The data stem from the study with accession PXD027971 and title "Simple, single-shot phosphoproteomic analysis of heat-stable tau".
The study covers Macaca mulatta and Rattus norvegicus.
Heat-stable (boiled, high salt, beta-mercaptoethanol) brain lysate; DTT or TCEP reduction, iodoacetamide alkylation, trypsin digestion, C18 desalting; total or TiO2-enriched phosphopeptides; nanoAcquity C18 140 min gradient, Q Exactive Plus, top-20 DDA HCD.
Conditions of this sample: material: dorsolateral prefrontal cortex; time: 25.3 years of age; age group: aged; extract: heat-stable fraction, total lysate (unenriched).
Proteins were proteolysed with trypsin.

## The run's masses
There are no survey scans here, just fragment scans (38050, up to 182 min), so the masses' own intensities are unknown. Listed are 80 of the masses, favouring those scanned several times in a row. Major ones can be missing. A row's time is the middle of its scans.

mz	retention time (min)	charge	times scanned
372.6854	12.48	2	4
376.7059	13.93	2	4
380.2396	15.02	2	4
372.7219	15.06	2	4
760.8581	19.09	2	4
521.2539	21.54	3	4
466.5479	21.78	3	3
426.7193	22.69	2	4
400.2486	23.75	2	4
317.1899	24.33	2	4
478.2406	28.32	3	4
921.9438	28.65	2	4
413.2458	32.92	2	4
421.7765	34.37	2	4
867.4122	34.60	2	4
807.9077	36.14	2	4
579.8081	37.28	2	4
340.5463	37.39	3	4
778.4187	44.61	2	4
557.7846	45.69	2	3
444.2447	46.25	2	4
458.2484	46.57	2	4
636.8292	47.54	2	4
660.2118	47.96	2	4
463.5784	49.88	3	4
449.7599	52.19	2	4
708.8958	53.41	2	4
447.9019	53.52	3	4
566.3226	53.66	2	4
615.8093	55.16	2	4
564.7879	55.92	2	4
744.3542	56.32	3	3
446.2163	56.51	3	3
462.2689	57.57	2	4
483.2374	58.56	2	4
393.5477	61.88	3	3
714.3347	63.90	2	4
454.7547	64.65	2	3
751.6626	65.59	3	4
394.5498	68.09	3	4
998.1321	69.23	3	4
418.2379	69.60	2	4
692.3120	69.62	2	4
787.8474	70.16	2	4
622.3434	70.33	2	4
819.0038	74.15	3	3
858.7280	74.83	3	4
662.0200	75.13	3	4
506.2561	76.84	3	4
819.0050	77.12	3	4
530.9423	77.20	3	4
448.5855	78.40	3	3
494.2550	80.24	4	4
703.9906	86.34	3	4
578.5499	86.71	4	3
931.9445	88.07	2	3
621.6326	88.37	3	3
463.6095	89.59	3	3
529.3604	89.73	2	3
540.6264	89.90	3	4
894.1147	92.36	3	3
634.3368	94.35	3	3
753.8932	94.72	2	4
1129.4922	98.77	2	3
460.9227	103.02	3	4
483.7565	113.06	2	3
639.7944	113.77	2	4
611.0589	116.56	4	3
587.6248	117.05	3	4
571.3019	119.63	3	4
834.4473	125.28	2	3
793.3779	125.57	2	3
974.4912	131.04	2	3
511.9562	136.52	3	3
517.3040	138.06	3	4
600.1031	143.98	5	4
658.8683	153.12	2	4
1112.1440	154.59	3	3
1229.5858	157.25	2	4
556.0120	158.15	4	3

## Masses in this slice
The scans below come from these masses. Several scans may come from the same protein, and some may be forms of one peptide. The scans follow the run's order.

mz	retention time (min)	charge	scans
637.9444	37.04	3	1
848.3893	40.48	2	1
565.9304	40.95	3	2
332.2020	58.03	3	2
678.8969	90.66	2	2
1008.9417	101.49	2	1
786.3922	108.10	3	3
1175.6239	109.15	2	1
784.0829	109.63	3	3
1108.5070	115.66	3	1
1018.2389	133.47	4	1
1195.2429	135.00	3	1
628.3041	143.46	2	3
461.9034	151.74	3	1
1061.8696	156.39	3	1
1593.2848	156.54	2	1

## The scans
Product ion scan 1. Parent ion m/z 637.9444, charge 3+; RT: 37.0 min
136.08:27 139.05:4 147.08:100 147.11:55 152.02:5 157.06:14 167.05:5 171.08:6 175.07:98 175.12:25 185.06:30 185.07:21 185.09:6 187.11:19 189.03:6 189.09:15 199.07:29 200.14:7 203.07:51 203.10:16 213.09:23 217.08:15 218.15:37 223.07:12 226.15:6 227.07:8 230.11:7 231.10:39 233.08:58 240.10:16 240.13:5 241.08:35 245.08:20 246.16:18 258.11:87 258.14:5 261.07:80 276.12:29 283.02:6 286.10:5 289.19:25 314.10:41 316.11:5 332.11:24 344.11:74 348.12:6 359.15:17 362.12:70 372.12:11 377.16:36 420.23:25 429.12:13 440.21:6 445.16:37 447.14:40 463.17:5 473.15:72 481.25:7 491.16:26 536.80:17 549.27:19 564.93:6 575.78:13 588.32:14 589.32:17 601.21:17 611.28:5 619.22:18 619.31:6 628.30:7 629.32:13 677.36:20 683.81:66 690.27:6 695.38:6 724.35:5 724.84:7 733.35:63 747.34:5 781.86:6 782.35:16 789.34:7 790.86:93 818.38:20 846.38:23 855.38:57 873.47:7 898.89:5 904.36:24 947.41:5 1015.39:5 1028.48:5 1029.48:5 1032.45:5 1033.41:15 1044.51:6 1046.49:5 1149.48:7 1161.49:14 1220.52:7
Interpreted peaks:
mz,ion
147.11,y1 +K
218.15,y2 +A
289.19,y3 +A
420.23,y4 +M
549.27,y5 +E
677.36,y6 +K
440.21,y8^2 +SD
575.78,y10^2 +RD
683.81,y12^2 +SE
733.35,y13^2 +V
790.86,y14^2 +D
855.38,y15^2 +E
898.89,y16^2 +S
203.07,b2 +DS
332.11,b3 +E
447.14,b4 +D
1033.41,b9
200.14,y2-18
724.35,y13-18^2
724.84,y13-17^2
781.86,y14-18^2
782.35,y14-17^2
846.38,y15-18^2
185.06,b2-18
314.10,b3-18
429.12,b4-18
1015.39,b9-18
175.07,a2
Peptide candidates:
- DSEDVSERDSDKEMAAK: 99%

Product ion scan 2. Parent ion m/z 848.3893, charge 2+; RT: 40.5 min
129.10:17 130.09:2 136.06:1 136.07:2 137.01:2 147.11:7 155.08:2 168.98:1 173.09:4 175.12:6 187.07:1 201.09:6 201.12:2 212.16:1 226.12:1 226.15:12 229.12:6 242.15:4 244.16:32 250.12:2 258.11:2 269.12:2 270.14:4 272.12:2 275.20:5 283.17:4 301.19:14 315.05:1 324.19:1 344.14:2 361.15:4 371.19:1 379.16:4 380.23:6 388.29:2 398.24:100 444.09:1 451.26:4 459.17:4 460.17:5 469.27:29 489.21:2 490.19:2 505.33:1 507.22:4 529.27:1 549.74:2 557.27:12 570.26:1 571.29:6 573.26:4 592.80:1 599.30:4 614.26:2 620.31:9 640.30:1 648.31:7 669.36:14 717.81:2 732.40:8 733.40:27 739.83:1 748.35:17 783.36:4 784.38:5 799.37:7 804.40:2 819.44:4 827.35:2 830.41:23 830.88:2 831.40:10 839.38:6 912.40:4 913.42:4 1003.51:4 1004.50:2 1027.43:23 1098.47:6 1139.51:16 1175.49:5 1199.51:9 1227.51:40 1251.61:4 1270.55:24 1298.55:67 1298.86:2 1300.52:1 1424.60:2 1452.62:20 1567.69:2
Interpreted peaks:
mz,ion
147.11,y1 +K
244.16,y2 +P
301.19,y3 +G
398.24,y4 +P
469.27,y5 +A
669.36,y7 +AE
784.38,y8 +D
913.42,y9 +E
1139.51,y11 +PE
570.26,y11^2
648.31,y12^2 +R
748.35,y14^2 +AE
201.09,b2 +AE
272.12,b3 +A
557.27,b5 +ER
783.36,b7 +PE
912.40,b8 +E
1027.43,b9 +D
1098.47,b10 +A
549.74,b10^2
1227.51,b11 +E
614.26,b11^2
1298.55,b12 +A
1452.62,b14 +PG
129.10,y1-18
130.09,y1-17
226.15,y2-18
283.17,y3-18
380.23,y4-18
739.83,y14-17^2
717.81,b14-18^2
173.09,a2
529.27,a5
1199.51,a11
1270.55,a12
839.38,prec-18^2
155.08,int(PG)
187.07,int(DA)
226.12,int(APG)
Peptide candidates:
- AEAERPEEDAEAPGPK: 90%

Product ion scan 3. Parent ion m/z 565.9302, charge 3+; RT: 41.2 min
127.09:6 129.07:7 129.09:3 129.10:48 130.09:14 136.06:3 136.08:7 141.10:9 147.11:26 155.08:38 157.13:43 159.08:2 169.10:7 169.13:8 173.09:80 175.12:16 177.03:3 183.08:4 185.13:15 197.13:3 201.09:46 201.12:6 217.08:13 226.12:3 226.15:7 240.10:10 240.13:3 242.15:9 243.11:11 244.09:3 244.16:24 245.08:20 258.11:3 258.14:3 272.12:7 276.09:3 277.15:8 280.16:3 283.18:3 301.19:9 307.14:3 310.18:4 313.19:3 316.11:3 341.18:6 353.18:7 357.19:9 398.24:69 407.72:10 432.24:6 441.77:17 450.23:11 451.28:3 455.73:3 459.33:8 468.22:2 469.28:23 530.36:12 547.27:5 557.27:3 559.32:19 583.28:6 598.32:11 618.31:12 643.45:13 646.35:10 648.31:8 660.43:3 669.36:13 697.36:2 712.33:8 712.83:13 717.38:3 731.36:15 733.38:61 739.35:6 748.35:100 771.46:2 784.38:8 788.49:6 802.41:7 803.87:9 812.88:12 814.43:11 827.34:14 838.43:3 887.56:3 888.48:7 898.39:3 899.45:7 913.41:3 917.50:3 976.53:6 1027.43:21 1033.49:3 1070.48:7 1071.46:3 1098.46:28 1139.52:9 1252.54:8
The same neutral mass as scan 2, in a different charge state. Recurring here: scan 2's y3, y4, y5, y7, y8, y11, y12^2 and y14^2.
Interpreted peaks:
mz,ion
147.11,y1 +K
244.16,y2 +P
301.19,y3 +G
398.24,y4 +P
469.28,y5 +A
598.32,y6 +E
669.36,y7 +A
784.38,y8 +D
1139.52,y11 +PEE
648.31,y12^2 +R
712.83,y13^2 +E
748.35,y14^2 +A
812.88,y15^2 +E
201.09,b2 +AE
272.12,b3 +A
557.27,b5 +ER
1027.43,b9
1098.46,b10 +A
129.10,y1-18
130.09,y1-17
226.15,y2-18
283.18,y3-18
739.35,y14-18^2
803.87,y15-18^2
183.08,b2-18
173.09,a2
127.09,int(PG-28)
141.10,int(AP-28)
155.08,int(PG)
169.10,int(AP)
226.12,int(APG)
357.19,int(AER)
Peptide candidates:
- AEAERPEEDAEAPGPK: 99%
Apparently also in the isolation window: DEAPVADGVEK (2+), giving b2 245.08, b3 316.11, y4 432.24, y6 618.31, y8 814.43

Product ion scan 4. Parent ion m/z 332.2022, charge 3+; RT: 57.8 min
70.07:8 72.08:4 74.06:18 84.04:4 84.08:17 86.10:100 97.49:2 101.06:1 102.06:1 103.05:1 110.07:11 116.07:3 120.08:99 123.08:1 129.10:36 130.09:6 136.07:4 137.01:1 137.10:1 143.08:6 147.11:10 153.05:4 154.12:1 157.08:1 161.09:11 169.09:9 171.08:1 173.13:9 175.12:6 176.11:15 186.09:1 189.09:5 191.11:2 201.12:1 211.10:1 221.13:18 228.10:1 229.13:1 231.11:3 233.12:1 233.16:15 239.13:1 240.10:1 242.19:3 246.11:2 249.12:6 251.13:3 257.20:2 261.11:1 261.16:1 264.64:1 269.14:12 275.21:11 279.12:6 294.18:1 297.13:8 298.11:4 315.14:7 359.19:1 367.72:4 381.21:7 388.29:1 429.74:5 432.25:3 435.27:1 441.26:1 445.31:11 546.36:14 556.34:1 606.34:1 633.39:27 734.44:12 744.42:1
Interpreted peaks:
mz,ion
147.11,y1 +K
74.06,y1^2
275.21,y2 +K
388.29,y3 +L
445.31,y4 +G
546.36,y5 +T
633.39,y6 +S
734.44,y7 +T
367.72,y7^2
441.26,y8^2 +F
261.16,b2 +LF
129.10,y1-18
130.09,y1-17
257.20,y2-18
432.25,y8-18^2
233.16,a2
161.09,int(TS-28)
171.08,int(TS-18)
189.09,int(TS)
221.13,int(FT-28)
228.10,int(STG-18)
231.11,int(FT-18)
242.19,int(LK)
246.11,int(STG)
249.12,int(FT)
359.19,int(STGL)
84.08,K-17 immonium
86.10,L/I immonium
120.08,F immonium
Peptide candidates:
- LFTSTGLKK: 99%

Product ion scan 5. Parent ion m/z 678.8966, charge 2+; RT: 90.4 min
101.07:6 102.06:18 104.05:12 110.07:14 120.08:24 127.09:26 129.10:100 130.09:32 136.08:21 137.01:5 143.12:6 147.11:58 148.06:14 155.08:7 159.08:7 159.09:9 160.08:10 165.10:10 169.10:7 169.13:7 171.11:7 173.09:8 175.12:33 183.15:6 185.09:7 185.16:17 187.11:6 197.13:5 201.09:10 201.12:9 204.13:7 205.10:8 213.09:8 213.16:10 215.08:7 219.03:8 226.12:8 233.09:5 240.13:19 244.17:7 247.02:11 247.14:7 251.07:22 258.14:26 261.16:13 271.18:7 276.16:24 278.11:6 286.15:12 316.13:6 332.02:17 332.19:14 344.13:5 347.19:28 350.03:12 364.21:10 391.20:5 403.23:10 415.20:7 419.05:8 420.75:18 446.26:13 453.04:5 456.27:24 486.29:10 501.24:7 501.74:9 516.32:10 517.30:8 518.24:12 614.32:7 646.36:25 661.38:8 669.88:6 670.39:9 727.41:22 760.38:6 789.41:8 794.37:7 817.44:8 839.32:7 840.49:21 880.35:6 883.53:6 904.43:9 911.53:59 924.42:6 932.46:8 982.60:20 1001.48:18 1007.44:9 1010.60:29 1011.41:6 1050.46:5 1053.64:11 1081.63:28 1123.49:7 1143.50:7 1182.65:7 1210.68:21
Interpreted peaks:
mz,ion
147.11,y1 +K
276.16,y2 +E
347.19,y3 +A
446.26,y4 +V
517.30,y5 +A
486.29,y9^2
614.32,b5
727.41,b6 +L
364.21,b6^2
840.49,b7 +L
420.75,b7^2
911.53,b8 +A
456.27,b8^2
1010.60,b9 +V
1081.63,b10 +A
1210.68,b11 +E
129.10,y1-18
130.09,y1-17
982.60,a9
1053.64,a10
669.88,prec-18^2
670.39,prec-17^2
101.07,Q immonium
102.06,E immonium
Peptide candidates:
- RTQEVLLAVAEK: 99%
Apparently also in the isolation window: VWEVKDSKEDSDVLAAGGK (3+), giving y2 204.13, y3 261.16, b2 286.15, y4 332.19, y5 403.23, b3 415.20, y9 817.44

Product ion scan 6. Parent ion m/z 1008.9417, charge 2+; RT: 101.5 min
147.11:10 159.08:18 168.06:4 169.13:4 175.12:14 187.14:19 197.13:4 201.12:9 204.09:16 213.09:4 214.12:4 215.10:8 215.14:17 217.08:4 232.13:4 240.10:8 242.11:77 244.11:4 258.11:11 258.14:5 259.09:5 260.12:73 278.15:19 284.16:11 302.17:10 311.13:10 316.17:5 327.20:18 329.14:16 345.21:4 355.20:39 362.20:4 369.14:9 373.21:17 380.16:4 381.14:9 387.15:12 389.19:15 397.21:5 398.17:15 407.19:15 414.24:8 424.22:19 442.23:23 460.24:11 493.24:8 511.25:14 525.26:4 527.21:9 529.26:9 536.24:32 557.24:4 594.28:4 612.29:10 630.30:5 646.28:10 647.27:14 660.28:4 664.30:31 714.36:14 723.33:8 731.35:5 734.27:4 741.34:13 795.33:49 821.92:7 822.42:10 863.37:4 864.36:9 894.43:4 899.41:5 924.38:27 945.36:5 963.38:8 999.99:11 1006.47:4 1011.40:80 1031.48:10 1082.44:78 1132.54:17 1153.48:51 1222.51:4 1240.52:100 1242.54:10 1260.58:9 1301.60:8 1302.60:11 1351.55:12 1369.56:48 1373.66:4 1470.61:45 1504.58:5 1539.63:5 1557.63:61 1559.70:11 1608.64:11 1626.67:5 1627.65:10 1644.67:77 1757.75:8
Interpreted peaks:
mz,ion
147.11,y1 +K
278.15,y2 +M
407.19,y3 +E
536.24,y4 +E
664.30,y5 +Q
795.33,y6 +M
924.38,y7 +E
1011.40,y8 +S
1082.44,y9 +A
1153.48,y10 +A
1240.52,y11 +S
1369.56,y12 +E
1470.61,y13 +T
1557.63,y14 +S
1644.67,y15 +S
1757.75,y16 +L
159.08,b2 +SA
260.12,b3 +T
373.21,b4 +L
460.24,b5 +S
1006.47,b11
389.19,y3-18
646.28,y5-18
647.27,y5-17
1222.51,y11-18
1351.55,y12-18
1539.63,y14-18
1626.67,y15-18
1627.65,y15-17
242.11,b3-18
355.20,b4-18
442.23,b5-18
529.26,b6-18
630.30,b7-18
232.13,a3
345.21,a4
187.14,int(TL-28)
197.13,int(TL-18)
201.12,int(LS)
215.14,int(TL)
217.08,int(ES)
240.10,int(QE-18)
258.11,int(QE)
259.09,int(EE)
284.16,int(TLS-18)
302.17,int(TLS)
369.14,int(QEE-18)
387.15,int(QEE)
Peptide candidates:
- SATLSSTESAASEMQEEMK: 99%

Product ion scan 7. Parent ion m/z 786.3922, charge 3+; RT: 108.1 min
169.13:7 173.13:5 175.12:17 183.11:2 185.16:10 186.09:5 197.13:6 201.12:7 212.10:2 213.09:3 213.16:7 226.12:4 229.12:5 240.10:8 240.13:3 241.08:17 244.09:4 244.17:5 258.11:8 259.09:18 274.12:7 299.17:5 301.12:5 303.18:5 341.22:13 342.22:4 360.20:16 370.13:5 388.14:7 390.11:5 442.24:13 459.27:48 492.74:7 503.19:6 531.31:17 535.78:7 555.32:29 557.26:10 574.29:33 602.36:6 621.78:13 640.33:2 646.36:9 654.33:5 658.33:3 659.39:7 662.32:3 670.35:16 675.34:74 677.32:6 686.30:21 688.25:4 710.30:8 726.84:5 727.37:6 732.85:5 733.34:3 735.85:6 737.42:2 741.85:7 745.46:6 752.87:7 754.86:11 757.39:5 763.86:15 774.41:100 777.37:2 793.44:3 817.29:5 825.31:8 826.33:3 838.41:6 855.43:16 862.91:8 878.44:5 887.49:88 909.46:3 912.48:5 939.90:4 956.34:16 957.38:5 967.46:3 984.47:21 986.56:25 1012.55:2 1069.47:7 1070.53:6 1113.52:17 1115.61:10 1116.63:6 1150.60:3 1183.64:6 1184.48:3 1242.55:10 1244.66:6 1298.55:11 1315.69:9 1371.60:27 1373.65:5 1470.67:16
Interpreted peaks:
mz,ion
175.12,y1 +R
303.18,y2 +Q
360.20,y3 +G
459.27,y4 +V
574.29,y5 +D
675.34,y6 +T
774.41,y7 +V
887.49,y8 +I
986.56,y9 +V
1115.61,y10 +E
442.24,b5
555.32,b6 +L
670.35,b7 +N[Deamidated]
727.37,b8 +G
855.43,b9 +Q
984.47,b10 +E
492.74,b10^2
1113.52,b11 +E
557.26,b11^2
1242.55,b12 +E
621.78,b12^2
1371.60,b13 +E
686.30,b13^2
1470.67,b14 +V
735.85,b14^2
838.41,b9-17
967.46,b10-17
173.13,int(VT-28)
183.11,int(VT-18)
185.16,int(VI-28)
186.09,int(GQ)
201.12,int(VT)
213.16,int(VI)
229.12,int(LN[Deamidated])
240.10,int(QE-18)
241.08,int(EE-18)
258.11,int(QE)
259.09,int(EE)
301.12,int(N[Deamidated]GQ)
Peptide candidates:
- KGQGALN[Deamidated]GQEEEEVIVTDVGQR: 99%

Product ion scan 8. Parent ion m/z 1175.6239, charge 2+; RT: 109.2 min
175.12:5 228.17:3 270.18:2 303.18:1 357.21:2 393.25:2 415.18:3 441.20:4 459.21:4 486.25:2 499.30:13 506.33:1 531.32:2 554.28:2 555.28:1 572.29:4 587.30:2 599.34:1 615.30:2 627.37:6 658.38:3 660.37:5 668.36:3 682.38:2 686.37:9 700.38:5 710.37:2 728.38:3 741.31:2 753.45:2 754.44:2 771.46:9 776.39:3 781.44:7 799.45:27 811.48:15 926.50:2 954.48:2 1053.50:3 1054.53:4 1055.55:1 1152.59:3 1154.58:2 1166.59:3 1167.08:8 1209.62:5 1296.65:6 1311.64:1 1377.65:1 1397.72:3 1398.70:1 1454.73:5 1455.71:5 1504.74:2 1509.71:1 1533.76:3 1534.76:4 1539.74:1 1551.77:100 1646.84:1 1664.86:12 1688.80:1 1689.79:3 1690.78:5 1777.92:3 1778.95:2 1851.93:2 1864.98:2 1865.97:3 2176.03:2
Interpreted peaks:
mz,ion
175.12,y1 +R
303.18,y2 +Q
499.30,y4 +PV
811.48,y7 +ALQ
926.50,y8 +D
1055.55,y9 +E
1152.59,y10 +P
1209.62,y11 +G
1296.65,y12 +S
1454.73,y14 +GT
1551.77,y15 +P
776.39,y15^2
1664.86,y16 +L
1777.92,y17 +L
1864.98,y18 +S
228.17,b2 +VK
357.21,b3 +E
486.25,b4 +E
686.37,b6 +SL
799.45,b7 +L
1539.74,b15
1851.93,b18 +ALQ
1533.76,y15-18
1534.76,y15-17
1646.84,y16-18
555.28,b5-18
668.36,b6-18
781.44,b7-18
658.38,a6
771.46,a7
459.21,int(EESL)
1865.97,y18 isotope
Peptide candidates:
- VKEESLLPGTSGPEDALQPVQR: 90%

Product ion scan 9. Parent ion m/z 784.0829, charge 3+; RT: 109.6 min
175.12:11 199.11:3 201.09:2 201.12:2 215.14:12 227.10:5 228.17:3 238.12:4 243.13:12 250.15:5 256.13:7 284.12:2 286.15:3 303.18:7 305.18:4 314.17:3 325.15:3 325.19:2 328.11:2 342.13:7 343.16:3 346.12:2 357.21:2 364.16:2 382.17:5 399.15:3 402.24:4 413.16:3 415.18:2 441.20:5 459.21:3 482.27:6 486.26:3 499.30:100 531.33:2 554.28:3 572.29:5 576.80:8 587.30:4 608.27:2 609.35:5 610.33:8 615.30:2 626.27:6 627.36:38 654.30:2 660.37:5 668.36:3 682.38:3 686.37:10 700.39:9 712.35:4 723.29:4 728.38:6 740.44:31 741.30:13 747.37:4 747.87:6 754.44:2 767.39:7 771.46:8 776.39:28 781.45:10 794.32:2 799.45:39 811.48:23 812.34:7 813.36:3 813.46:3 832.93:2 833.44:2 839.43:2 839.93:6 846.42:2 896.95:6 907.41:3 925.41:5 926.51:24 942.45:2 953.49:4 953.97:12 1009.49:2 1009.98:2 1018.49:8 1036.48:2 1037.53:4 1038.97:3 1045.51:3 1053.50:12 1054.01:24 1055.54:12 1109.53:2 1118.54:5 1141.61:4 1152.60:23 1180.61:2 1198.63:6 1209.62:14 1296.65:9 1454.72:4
Same neutral mass as scan 8, at another charge and at about the same time. Shared peaks include that scan's y7, y8, y9, y10, y11, y12, y14 and y15^2.
Interpreted peaks:
mz,ion
175.12,y1 +R
303.18,y2 +Q
402.24,y3 +V
499.30,y4 +P
250.15,y4^2
627.36,y5 +Q
740.44,y6 +L
811.48,y7 +A
926.51,y8 +D
1055.54,y9 +E
1152.60,y10 +P
576.80,y10^2
1209.62,y11 +G
1296.65,y12 +S
1454.72,y14 +GT
776.39,y15^2 +P
832.93,y16^2 +L
228.17,b2 +VK
357.21,b3 +E
486.26,b4 +E
686.37,b6 +SL
799.45,b7 +L
1141.61,b11
1198.63,b12 +G
286.15,y2-17
482.27,y4-17
610.33,y5-17
767.39,y15-18^2
668.36,b6-18
781.45,b7-18
771.46,a7
199.11,int(PE-28)
201.12,int(SL)
227.10,int(PE)
238.12,int(PGT-18)
256.13,int(PGT)
284.12,int(GPE)
325.19,int(QPV)
328.11,int(EES-18)
342.13,int(PED)
343.16,int(PGTS)
346.12,int(EES)
399.15,int(GPED)
459.21,int(EESL)
Peptide candidates:
- VKEESLLPGTSGPEDALQPVQR: 99%

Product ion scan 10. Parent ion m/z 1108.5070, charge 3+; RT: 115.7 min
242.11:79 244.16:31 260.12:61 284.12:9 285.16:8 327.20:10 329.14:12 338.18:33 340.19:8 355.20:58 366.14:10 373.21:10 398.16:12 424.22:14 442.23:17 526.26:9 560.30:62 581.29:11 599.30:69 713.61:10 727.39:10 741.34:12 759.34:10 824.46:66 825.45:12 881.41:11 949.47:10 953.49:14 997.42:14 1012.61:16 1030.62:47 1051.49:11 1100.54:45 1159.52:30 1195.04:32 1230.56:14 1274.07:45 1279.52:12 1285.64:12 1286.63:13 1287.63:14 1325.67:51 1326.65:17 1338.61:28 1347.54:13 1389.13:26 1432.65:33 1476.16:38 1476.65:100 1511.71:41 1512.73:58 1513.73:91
Interpreted peaks:
mz,ion
244.16,y2 +PK
599.30,y5 +PEE
727.39,y6 +K
824.46,y7 +P
953.49,y8 +E
1325.67,y12
1051.49,y18^2
1159.52,y20^2 +SE
1195.04,y21^2 +A
1230.56,y22^2 +A
1274.07,y23^2 +S
1338.61,y24^2 +E
1389.13,y25^2 +T
1432.65,y26^2 +S
260.12,b3 +SAT
373.21,b4 +L
1476.16,b28^2
581.29,y5-18
242.11,b3-18
355.20,b4-18
442.23,b5-18
759.34,b8-18
1476.65,b28^2 isotope
Peptide candidates:
- SATLSSTESAASEMQEEMKGSVEEPKPEEPK: 99%

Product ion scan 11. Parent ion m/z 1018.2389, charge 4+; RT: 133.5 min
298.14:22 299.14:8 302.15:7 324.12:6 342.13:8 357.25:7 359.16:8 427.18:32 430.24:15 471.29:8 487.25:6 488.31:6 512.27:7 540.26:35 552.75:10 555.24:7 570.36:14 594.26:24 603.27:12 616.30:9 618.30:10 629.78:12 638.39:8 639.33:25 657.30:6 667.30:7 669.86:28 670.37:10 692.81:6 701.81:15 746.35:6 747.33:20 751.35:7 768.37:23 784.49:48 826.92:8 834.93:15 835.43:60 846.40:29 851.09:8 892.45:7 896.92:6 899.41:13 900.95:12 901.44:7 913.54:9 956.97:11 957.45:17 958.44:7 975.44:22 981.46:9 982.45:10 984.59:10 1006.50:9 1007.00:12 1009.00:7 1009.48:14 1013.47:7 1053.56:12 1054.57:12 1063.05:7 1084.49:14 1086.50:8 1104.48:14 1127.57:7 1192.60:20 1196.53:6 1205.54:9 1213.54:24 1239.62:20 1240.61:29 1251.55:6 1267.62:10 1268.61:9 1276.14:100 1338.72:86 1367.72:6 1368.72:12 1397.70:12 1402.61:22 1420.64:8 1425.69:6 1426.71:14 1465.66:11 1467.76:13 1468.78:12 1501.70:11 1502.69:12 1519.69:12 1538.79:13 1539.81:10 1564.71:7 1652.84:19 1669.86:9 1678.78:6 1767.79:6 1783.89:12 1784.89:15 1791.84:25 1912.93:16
Interpreted peaks:
mz,ion
488.31,y4
784.49,y7 +PAK
913.54,y8 +E
984.59,y9 +A
1338.72,y12 +PQE
669.86,y12^2
1467.76,y13 +E
1538.79,y14 +A
1652.84,y15 +N
826.92,y15^2
1783.89,y16 +M
892.45,y16^2
1912.93,y17 +E
956.97,y17^2
1006.50,y18^2 +V
1063.05,y19^2 +L
1127.57,y20^2 +E
1276.14,y23^2 +PAE
851.09,y23^3
1397.70,y26^2 +GSV
359.16,b3 +TEQ
487.25,b4 +K
618.30,b5 +M
747.33,b6 +E
846.40,b7 +V
975.44,b8 +E
1104.48,b9 +E
552.75,b9^2
1205.54,b10 +T
603.27,b10^2
667.30,b12^2 +AG
1420.64,b13 +S
1519.69,b14 +V
1791.84,b33^2
1267.62,y23-17^2
342.13,b3-17
594.26,b10-18^2
629.78,b11-18^2
1402.61,b13-18
701.81,b13-18^2
1501.70,b14-18
751.35,b14-18^2
298.14,int(PAE)
427.18,int(PAEE)
540.26,int(PAEEL)
555.24,int(PQEAE)
638.39,int(PAKELV)
639.33,int(PAEELV)
1007.00,y18^2 isotope
1502.69,b14-18 isotope
1784.89,y16 isotope
Peptide candidates:
- TEQKMEVEETAGSVPAEELVEMNAEPQEAEPAKELVK: 99%

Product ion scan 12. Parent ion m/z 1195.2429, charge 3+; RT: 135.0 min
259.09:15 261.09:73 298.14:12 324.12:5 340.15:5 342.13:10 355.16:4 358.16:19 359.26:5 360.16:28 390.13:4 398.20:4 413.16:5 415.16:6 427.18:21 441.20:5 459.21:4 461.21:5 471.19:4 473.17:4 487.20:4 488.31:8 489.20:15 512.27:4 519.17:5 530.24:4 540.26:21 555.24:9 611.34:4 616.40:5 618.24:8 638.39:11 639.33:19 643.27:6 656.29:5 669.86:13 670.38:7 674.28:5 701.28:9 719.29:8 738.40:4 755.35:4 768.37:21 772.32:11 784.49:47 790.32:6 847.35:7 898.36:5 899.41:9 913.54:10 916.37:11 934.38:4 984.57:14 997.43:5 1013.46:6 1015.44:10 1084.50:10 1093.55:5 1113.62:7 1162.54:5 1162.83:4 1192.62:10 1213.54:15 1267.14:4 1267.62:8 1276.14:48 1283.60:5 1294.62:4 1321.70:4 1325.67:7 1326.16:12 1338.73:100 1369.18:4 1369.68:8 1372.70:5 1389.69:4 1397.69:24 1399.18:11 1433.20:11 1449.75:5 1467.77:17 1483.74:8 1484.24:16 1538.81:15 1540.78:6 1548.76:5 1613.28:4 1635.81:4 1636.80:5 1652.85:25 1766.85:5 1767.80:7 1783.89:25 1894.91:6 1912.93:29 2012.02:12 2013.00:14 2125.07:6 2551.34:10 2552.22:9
Relative to scan 11, this peptide measures about 486.22 Da lighter. Recurring here: scan 11's y12^2, y13, y14, y15, y16, y17, y23^2 and y26^2.
Interpreted peaks:
mz,ion
359.26,y3 +LVK
488.31,y4 +E
616.40,y5 +K
784.49,y7 +PA
913.54,y8 +E
984.57,y9 +A
1113.62,y10 +E
1338.73,y12 +PQ
669.86,y12^2
1467.77,y13 +E
1538.81,y14 +A
1652.85,y15 +N
1783.89,y16 +M
1912.93,y17 +E
2012.02,y18 +V
2125.07,y19 +L
1276.14,y23^2
1325.67,y24^2 +V
1369.18,y25^2 +S
1397.69,y26^2 +G
1433.20,y27^2 +A
1483.74,y28^2 +T
261.09,b2 +ME
360.16,b3 +V
489.20,b4 +E
618.24,b5 +E
719.29,b6 +T
790.32,b7 +A
847.35,b8 +G
934.38,b9 +S
1321.70,y12-17
1449.75,y13-18
1635.81,y15-17
1766.85,y16-17
1894.91,y17-18
1267.14,y23-18^2
1267.62,y23-17^2
471.19,b4-18
701.28,b6-18
772.32,b7-18
916.37,b9-18
1015.44,b10-18
461.21,a4
259.09,int(EE)
298.14,int(PAE)
340.15,int(EVE-18)
355.16,int(EPQ)
358.16,int(EVE)
427.18,int(PAEE)
459.21,int(VEET)
487.20,int(EVEE)
540.26,int(PAEEL)
555.24,int(PQEAE)
638.39,int(PAKELV)
1369.68,y25^2 isotope
1484.24,y28^2 isotope
1636.80,y15-17 isotope
Peptide candidates:
- MEVEETAGSVPAEELVEMNAEPQEAEPAKELVK: 99%

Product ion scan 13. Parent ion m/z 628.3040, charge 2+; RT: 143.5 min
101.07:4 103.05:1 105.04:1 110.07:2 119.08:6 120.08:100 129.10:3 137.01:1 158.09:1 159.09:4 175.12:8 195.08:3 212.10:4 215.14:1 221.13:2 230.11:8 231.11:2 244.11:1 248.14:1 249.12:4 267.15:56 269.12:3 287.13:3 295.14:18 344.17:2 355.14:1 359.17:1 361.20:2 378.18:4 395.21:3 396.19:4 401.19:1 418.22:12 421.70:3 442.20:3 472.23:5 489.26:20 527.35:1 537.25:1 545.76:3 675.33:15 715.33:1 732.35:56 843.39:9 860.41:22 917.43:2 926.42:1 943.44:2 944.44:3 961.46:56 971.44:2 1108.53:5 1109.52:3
Interpreted peaks:
mz,ion
175.12,y1 +R
361.20,y2 +W
418.22,y3 +G
489.26,y4 +A
675.33,y5 +W
732.35,y6 +G
860.41,y7 +Q
961.46,y8 +T
1108.53,y9 +F
295.14,b2 +FF
396.19,b3 +T
158.09,y1-17
344.17,y2-17
401.19,y3-17
472.23,y4-17
715.33,y6-17
843.39,y7-17
943.44,y8-18
944.44,y8-17
545.76,y9-18^2
378.18,b3-18
267.15,a2
212.10,int(TQ-18)
221.13,int(FT-28)
230.11,int(TQ)
231.11,int(FT-18)
244.11,int(GW)
249.12,int(FT)
269.12,int(TQG-18)
287.13,int(TQG)
101.07,Q immonium
120.08,F immonium
159.09,W immonium
Peptide candidates:
- FFTQGWAGWR: 99%

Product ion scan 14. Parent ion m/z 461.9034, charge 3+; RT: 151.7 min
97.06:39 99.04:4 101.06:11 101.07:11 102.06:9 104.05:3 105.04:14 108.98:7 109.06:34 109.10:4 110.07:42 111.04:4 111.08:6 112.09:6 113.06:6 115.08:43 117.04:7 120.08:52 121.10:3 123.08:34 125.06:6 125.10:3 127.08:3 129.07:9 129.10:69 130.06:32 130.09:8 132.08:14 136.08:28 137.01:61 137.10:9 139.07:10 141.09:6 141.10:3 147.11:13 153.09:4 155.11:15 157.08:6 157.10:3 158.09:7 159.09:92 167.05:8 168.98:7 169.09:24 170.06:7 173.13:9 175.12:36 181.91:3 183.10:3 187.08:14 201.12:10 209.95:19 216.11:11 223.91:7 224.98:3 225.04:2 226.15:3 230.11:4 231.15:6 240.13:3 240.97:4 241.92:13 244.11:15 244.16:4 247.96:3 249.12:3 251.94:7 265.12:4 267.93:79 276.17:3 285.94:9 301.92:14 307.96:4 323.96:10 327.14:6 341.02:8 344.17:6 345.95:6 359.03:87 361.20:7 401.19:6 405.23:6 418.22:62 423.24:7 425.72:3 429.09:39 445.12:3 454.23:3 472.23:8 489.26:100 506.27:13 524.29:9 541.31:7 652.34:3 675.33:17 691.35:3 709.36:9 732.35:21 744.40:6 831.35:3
Against scan 13, this peptide measures about 128.09 Da heavier. Shared peaks include scan 13's y1, y2, y3, y4, y5 and y6. Shifted by that mass: scan 13's b2 to 423.24 (b3 here), b3 to 524.29 (b4 here).
Interpreted peaks:
mz,ion
175.12,y1 +R
361.20,y2 +W
418.22,y3 +G
489.26,y4 +A
675.33,y5 +W
732.35,y6 +G
276.17,b2 +KF
423.24,b3 +F
524.29,b4 +T
652.34,b5 +Q
709.36,b6 +G
158.09,y1-17
344.17,y2-17
401.19,y3-17
472.23,y4-17
405.23,b3-18
506.27,b4-18
691.35,b6-18
101.07,Q immonium
112.09,R-17 immonium
120.08,F immonium
159.09,W immonium
Peptide candidates:
- KFFTQGWAGWR: 99%

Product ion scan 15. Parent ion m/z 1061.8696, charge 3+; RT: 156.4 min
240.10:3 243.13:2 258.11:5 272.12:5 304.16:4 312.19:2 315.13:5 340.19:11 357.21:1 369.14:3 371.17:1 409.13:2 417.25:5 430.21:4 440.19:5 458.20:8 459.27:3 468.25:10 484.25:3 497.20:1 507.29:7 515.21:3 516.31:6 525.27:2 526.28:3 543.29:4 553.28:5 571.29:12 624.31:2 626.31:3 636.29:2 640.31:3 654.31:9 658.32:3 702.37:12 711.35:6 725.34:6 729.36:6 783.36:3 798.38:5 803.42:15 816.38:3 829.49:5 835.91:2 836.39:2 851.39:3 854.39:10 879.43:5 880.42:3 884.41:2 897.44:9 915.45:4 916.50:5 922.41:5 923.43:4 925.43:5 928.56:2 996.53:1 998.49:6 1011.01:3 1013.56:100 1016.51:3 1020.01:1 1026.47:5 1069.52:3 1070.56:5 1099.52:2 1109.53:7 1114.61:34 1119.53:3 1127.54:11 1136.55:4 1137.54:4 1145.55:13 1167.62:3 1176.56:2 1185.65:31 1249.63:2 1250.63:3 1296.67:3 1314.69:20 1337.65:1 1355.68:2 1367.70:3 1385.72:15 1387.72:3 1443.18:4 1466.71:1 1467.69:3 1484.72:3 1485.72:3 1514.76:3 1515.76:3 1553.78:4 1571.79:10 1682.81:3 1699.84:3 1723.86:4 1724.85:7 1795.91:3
Interpreted peaks:
mz,ion
304.16,y2 +ER
417.25,y3 +L
516.31,y4 +V
702.37,y6 +GE
803.42,y7 +T
916.50,y8 +L
1013.56,y9 +P
507.29,y9^2
1114.61,y10 +T
1185.65,y11 +A
1314.69,y12 +E
1385.72,y13 +A
1514.76,y14 +E
1571.79,y15 +G
1699.84,y16 +Q
1020.01,y19^2 +PLE
272.12,b3 +SPS
458.20,b4 +W
571.29,b5 +I
658.32,b6 +S
729.36,b7 +A
816.38,b8 +S
915.45,b9 +V
1016.51,b10 +T
1145.55,b11 +E
1355.68,b13 +PL
1484.72,b14 +E
996.53,y9-17
1167.62,y11-18
1296.67,y12-18
1367.70,y13-18
1553.78,y15-18
1682.81,y16-17
1011.01,y19-18^2
440.19,b4-18
553.28,b5-18
640.31,b6-18
711.35,b7-18
798.38,b8-18
897.44,b9-18
998.49,b10-18
1127.54,b11-18
1337.65,b13-18
1466.71,b14-18
430.21,a4
543.29,a5
240.10,int(EQ-18)
243.13,int(LE)
258.11,int(EQ)
312.19,int(TPL)
315.13,int(EQG)
340.19,int(EPL)
371.17,int(PSW)
468.25,int(PLEQ)
484.25,int(PSWI)
525.27,int(PLEQG)
654.31,int(PLEQGE)
1485.72,b14 isotope
1515.76,y14 isotope
Peptide candidates:
- SPSWISASVTEPLEQGEAEATPLTGEVLER: 90%

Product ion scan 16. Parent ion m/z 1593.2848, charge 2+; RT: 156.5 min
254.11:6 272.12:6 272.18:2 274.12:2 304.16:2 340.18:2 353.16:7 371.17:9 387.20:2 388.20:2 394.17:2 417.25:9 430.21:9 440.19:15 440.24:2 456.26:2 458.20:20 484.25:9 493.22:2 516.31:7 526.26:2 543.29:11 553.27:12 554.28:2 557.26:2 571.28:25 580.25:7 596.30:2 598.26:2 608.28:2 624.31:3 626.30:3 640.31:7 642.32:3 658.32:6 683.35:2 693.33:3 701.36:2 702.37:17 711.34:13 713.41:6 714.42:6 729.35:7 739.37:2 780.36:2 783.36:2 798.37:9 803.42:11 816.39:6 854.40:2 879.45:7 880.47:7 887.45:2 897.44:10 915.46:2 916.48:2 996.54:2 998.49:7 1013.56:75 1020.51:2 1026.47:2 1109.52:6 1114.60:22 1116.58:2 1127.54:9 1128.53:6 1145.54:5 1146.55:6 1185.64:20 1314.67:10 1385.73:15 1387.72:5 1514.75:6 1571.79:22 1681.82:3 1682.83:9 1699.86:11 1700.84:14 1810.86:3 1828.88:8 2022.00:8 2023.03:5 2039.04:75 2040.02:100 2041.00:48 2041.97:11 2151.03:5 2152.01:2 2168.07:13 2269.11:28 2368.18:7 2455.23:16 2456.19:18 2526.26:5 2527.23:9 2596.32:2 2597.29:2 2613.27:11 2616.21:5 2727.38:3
Interpreted peaks:
mz,ion
304.16,y2 +ER
417.25,y3 +L
516.31,y4 +V
702.37,y6 +GE
803.42,y7 +T
1013.56,y9 +PL
1114.60,y10 +T
1185.64,y11 +A
1314.67,y12 +E
1385.73,y13 +A
1514.75,y14 +E
1571.79,y15 +G
1699.86,y16 +Q
1828.88,y17 +E
2039.04,y19 +PL
2168.07,y20 +E
2269.11,y21 +T
2368.18,y22 +V
2455.23,y23 +S
2526.26,y24 +A
2613.27,y25 +S
272.12,b3 +SPS
458.20,b4 +W
571.28,b5 +I
658.32,b6 +S
729.35,b7 +A
816.39,b8 +S
915.46,b9 +V
1145.54,b11 +TE
996.54,y9-17
1681.82,y16-18
1682.83,y16-17
1810.86,y17-18
2022.00,y19-17
2151.03,y20-17
254.11,b3-18
440.19,b4-18
553.27,b5-18
640.31,b6-18
711.34,b7-18
798.37,b8-18
897.44,b9-18
998.49,b10-18
1127.54,b11-18
430.21,a4
543.29,a5
701.36,a7
887.45,a9
274.12,int(SW)
340.18,int(EPL)
353.16,int(PSW-18)
371.17,int(PSW)
387.20,int(SWI)
484.25,int(PSWI)
642.32,int(PSWISA)
1146.55,b11 isotope
Peptide candidates:
- SPSWISASVTEPLEQGEAEATPLTGEVLER with an M+2 precursor: 99%

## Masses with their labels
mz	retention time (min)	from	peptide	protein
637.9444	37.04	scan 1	DSEDVSERDSDKEMAAK	AKAP12
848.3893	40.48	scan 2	AEAERPEEDAEAPGPK	AKAP12
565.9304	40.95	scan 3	AEAERPEEDAEAPGPK	AKAP12
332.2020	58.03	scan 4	LFTSTGLKK	AKAP12
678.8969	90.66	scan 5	RTQEVLLAVAEK	AKAP12
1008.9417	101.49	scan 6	SATLSSTESAASEMQEEMK	AKAP12
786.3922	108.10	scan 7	KGQGALN[Deamidated]GQEEEEVIVTDVGQR	AKAP12
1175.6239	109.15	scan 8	VKEESLLPGTSGPEDALQPVQR	AKAP12
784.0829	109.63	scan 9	VKEESLLPGTSGPEDALQPVQR	AKAP12
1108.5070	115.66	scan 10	SATLSSTESAASEMQEEMKGSVEEPKPEEPK	AKAP12
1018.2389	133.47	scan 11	TEQKMEVEETAGSVPAEELVEMNAEPQEAEPAKELVK	AKAP12
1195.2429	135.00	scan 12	MEVEETAGSVPAEELVEMNAEPQEAEPAKELVK	AKAP12
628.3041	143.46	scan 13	FFTQGWAGWR	AKAP12
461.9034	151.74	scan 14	KFFTQGWAGWR	AKAP12
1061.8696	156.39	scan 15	SPSWISASVTEPLEQGEAEATPLTGEVLER	AKAP12
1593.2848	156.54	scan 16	SPSWISASVTEPLEQGEAEATPLTGEVLER with an M+2 precursor	AKAP12

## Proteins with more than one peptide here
- Scans 1, 2, 3, 4, 5, 6, 7, 8, 9, 10, 11, 12, 13, 14, 15 and 16: 13 peptides of A-kinase anchor protein 12 isoform 1 (AKAP12, H9G276). These scans cover residues 89-127, 299-309, 429-465, 519-527, 640-670, 910-939 and 1038-1087 of its 1783 residues.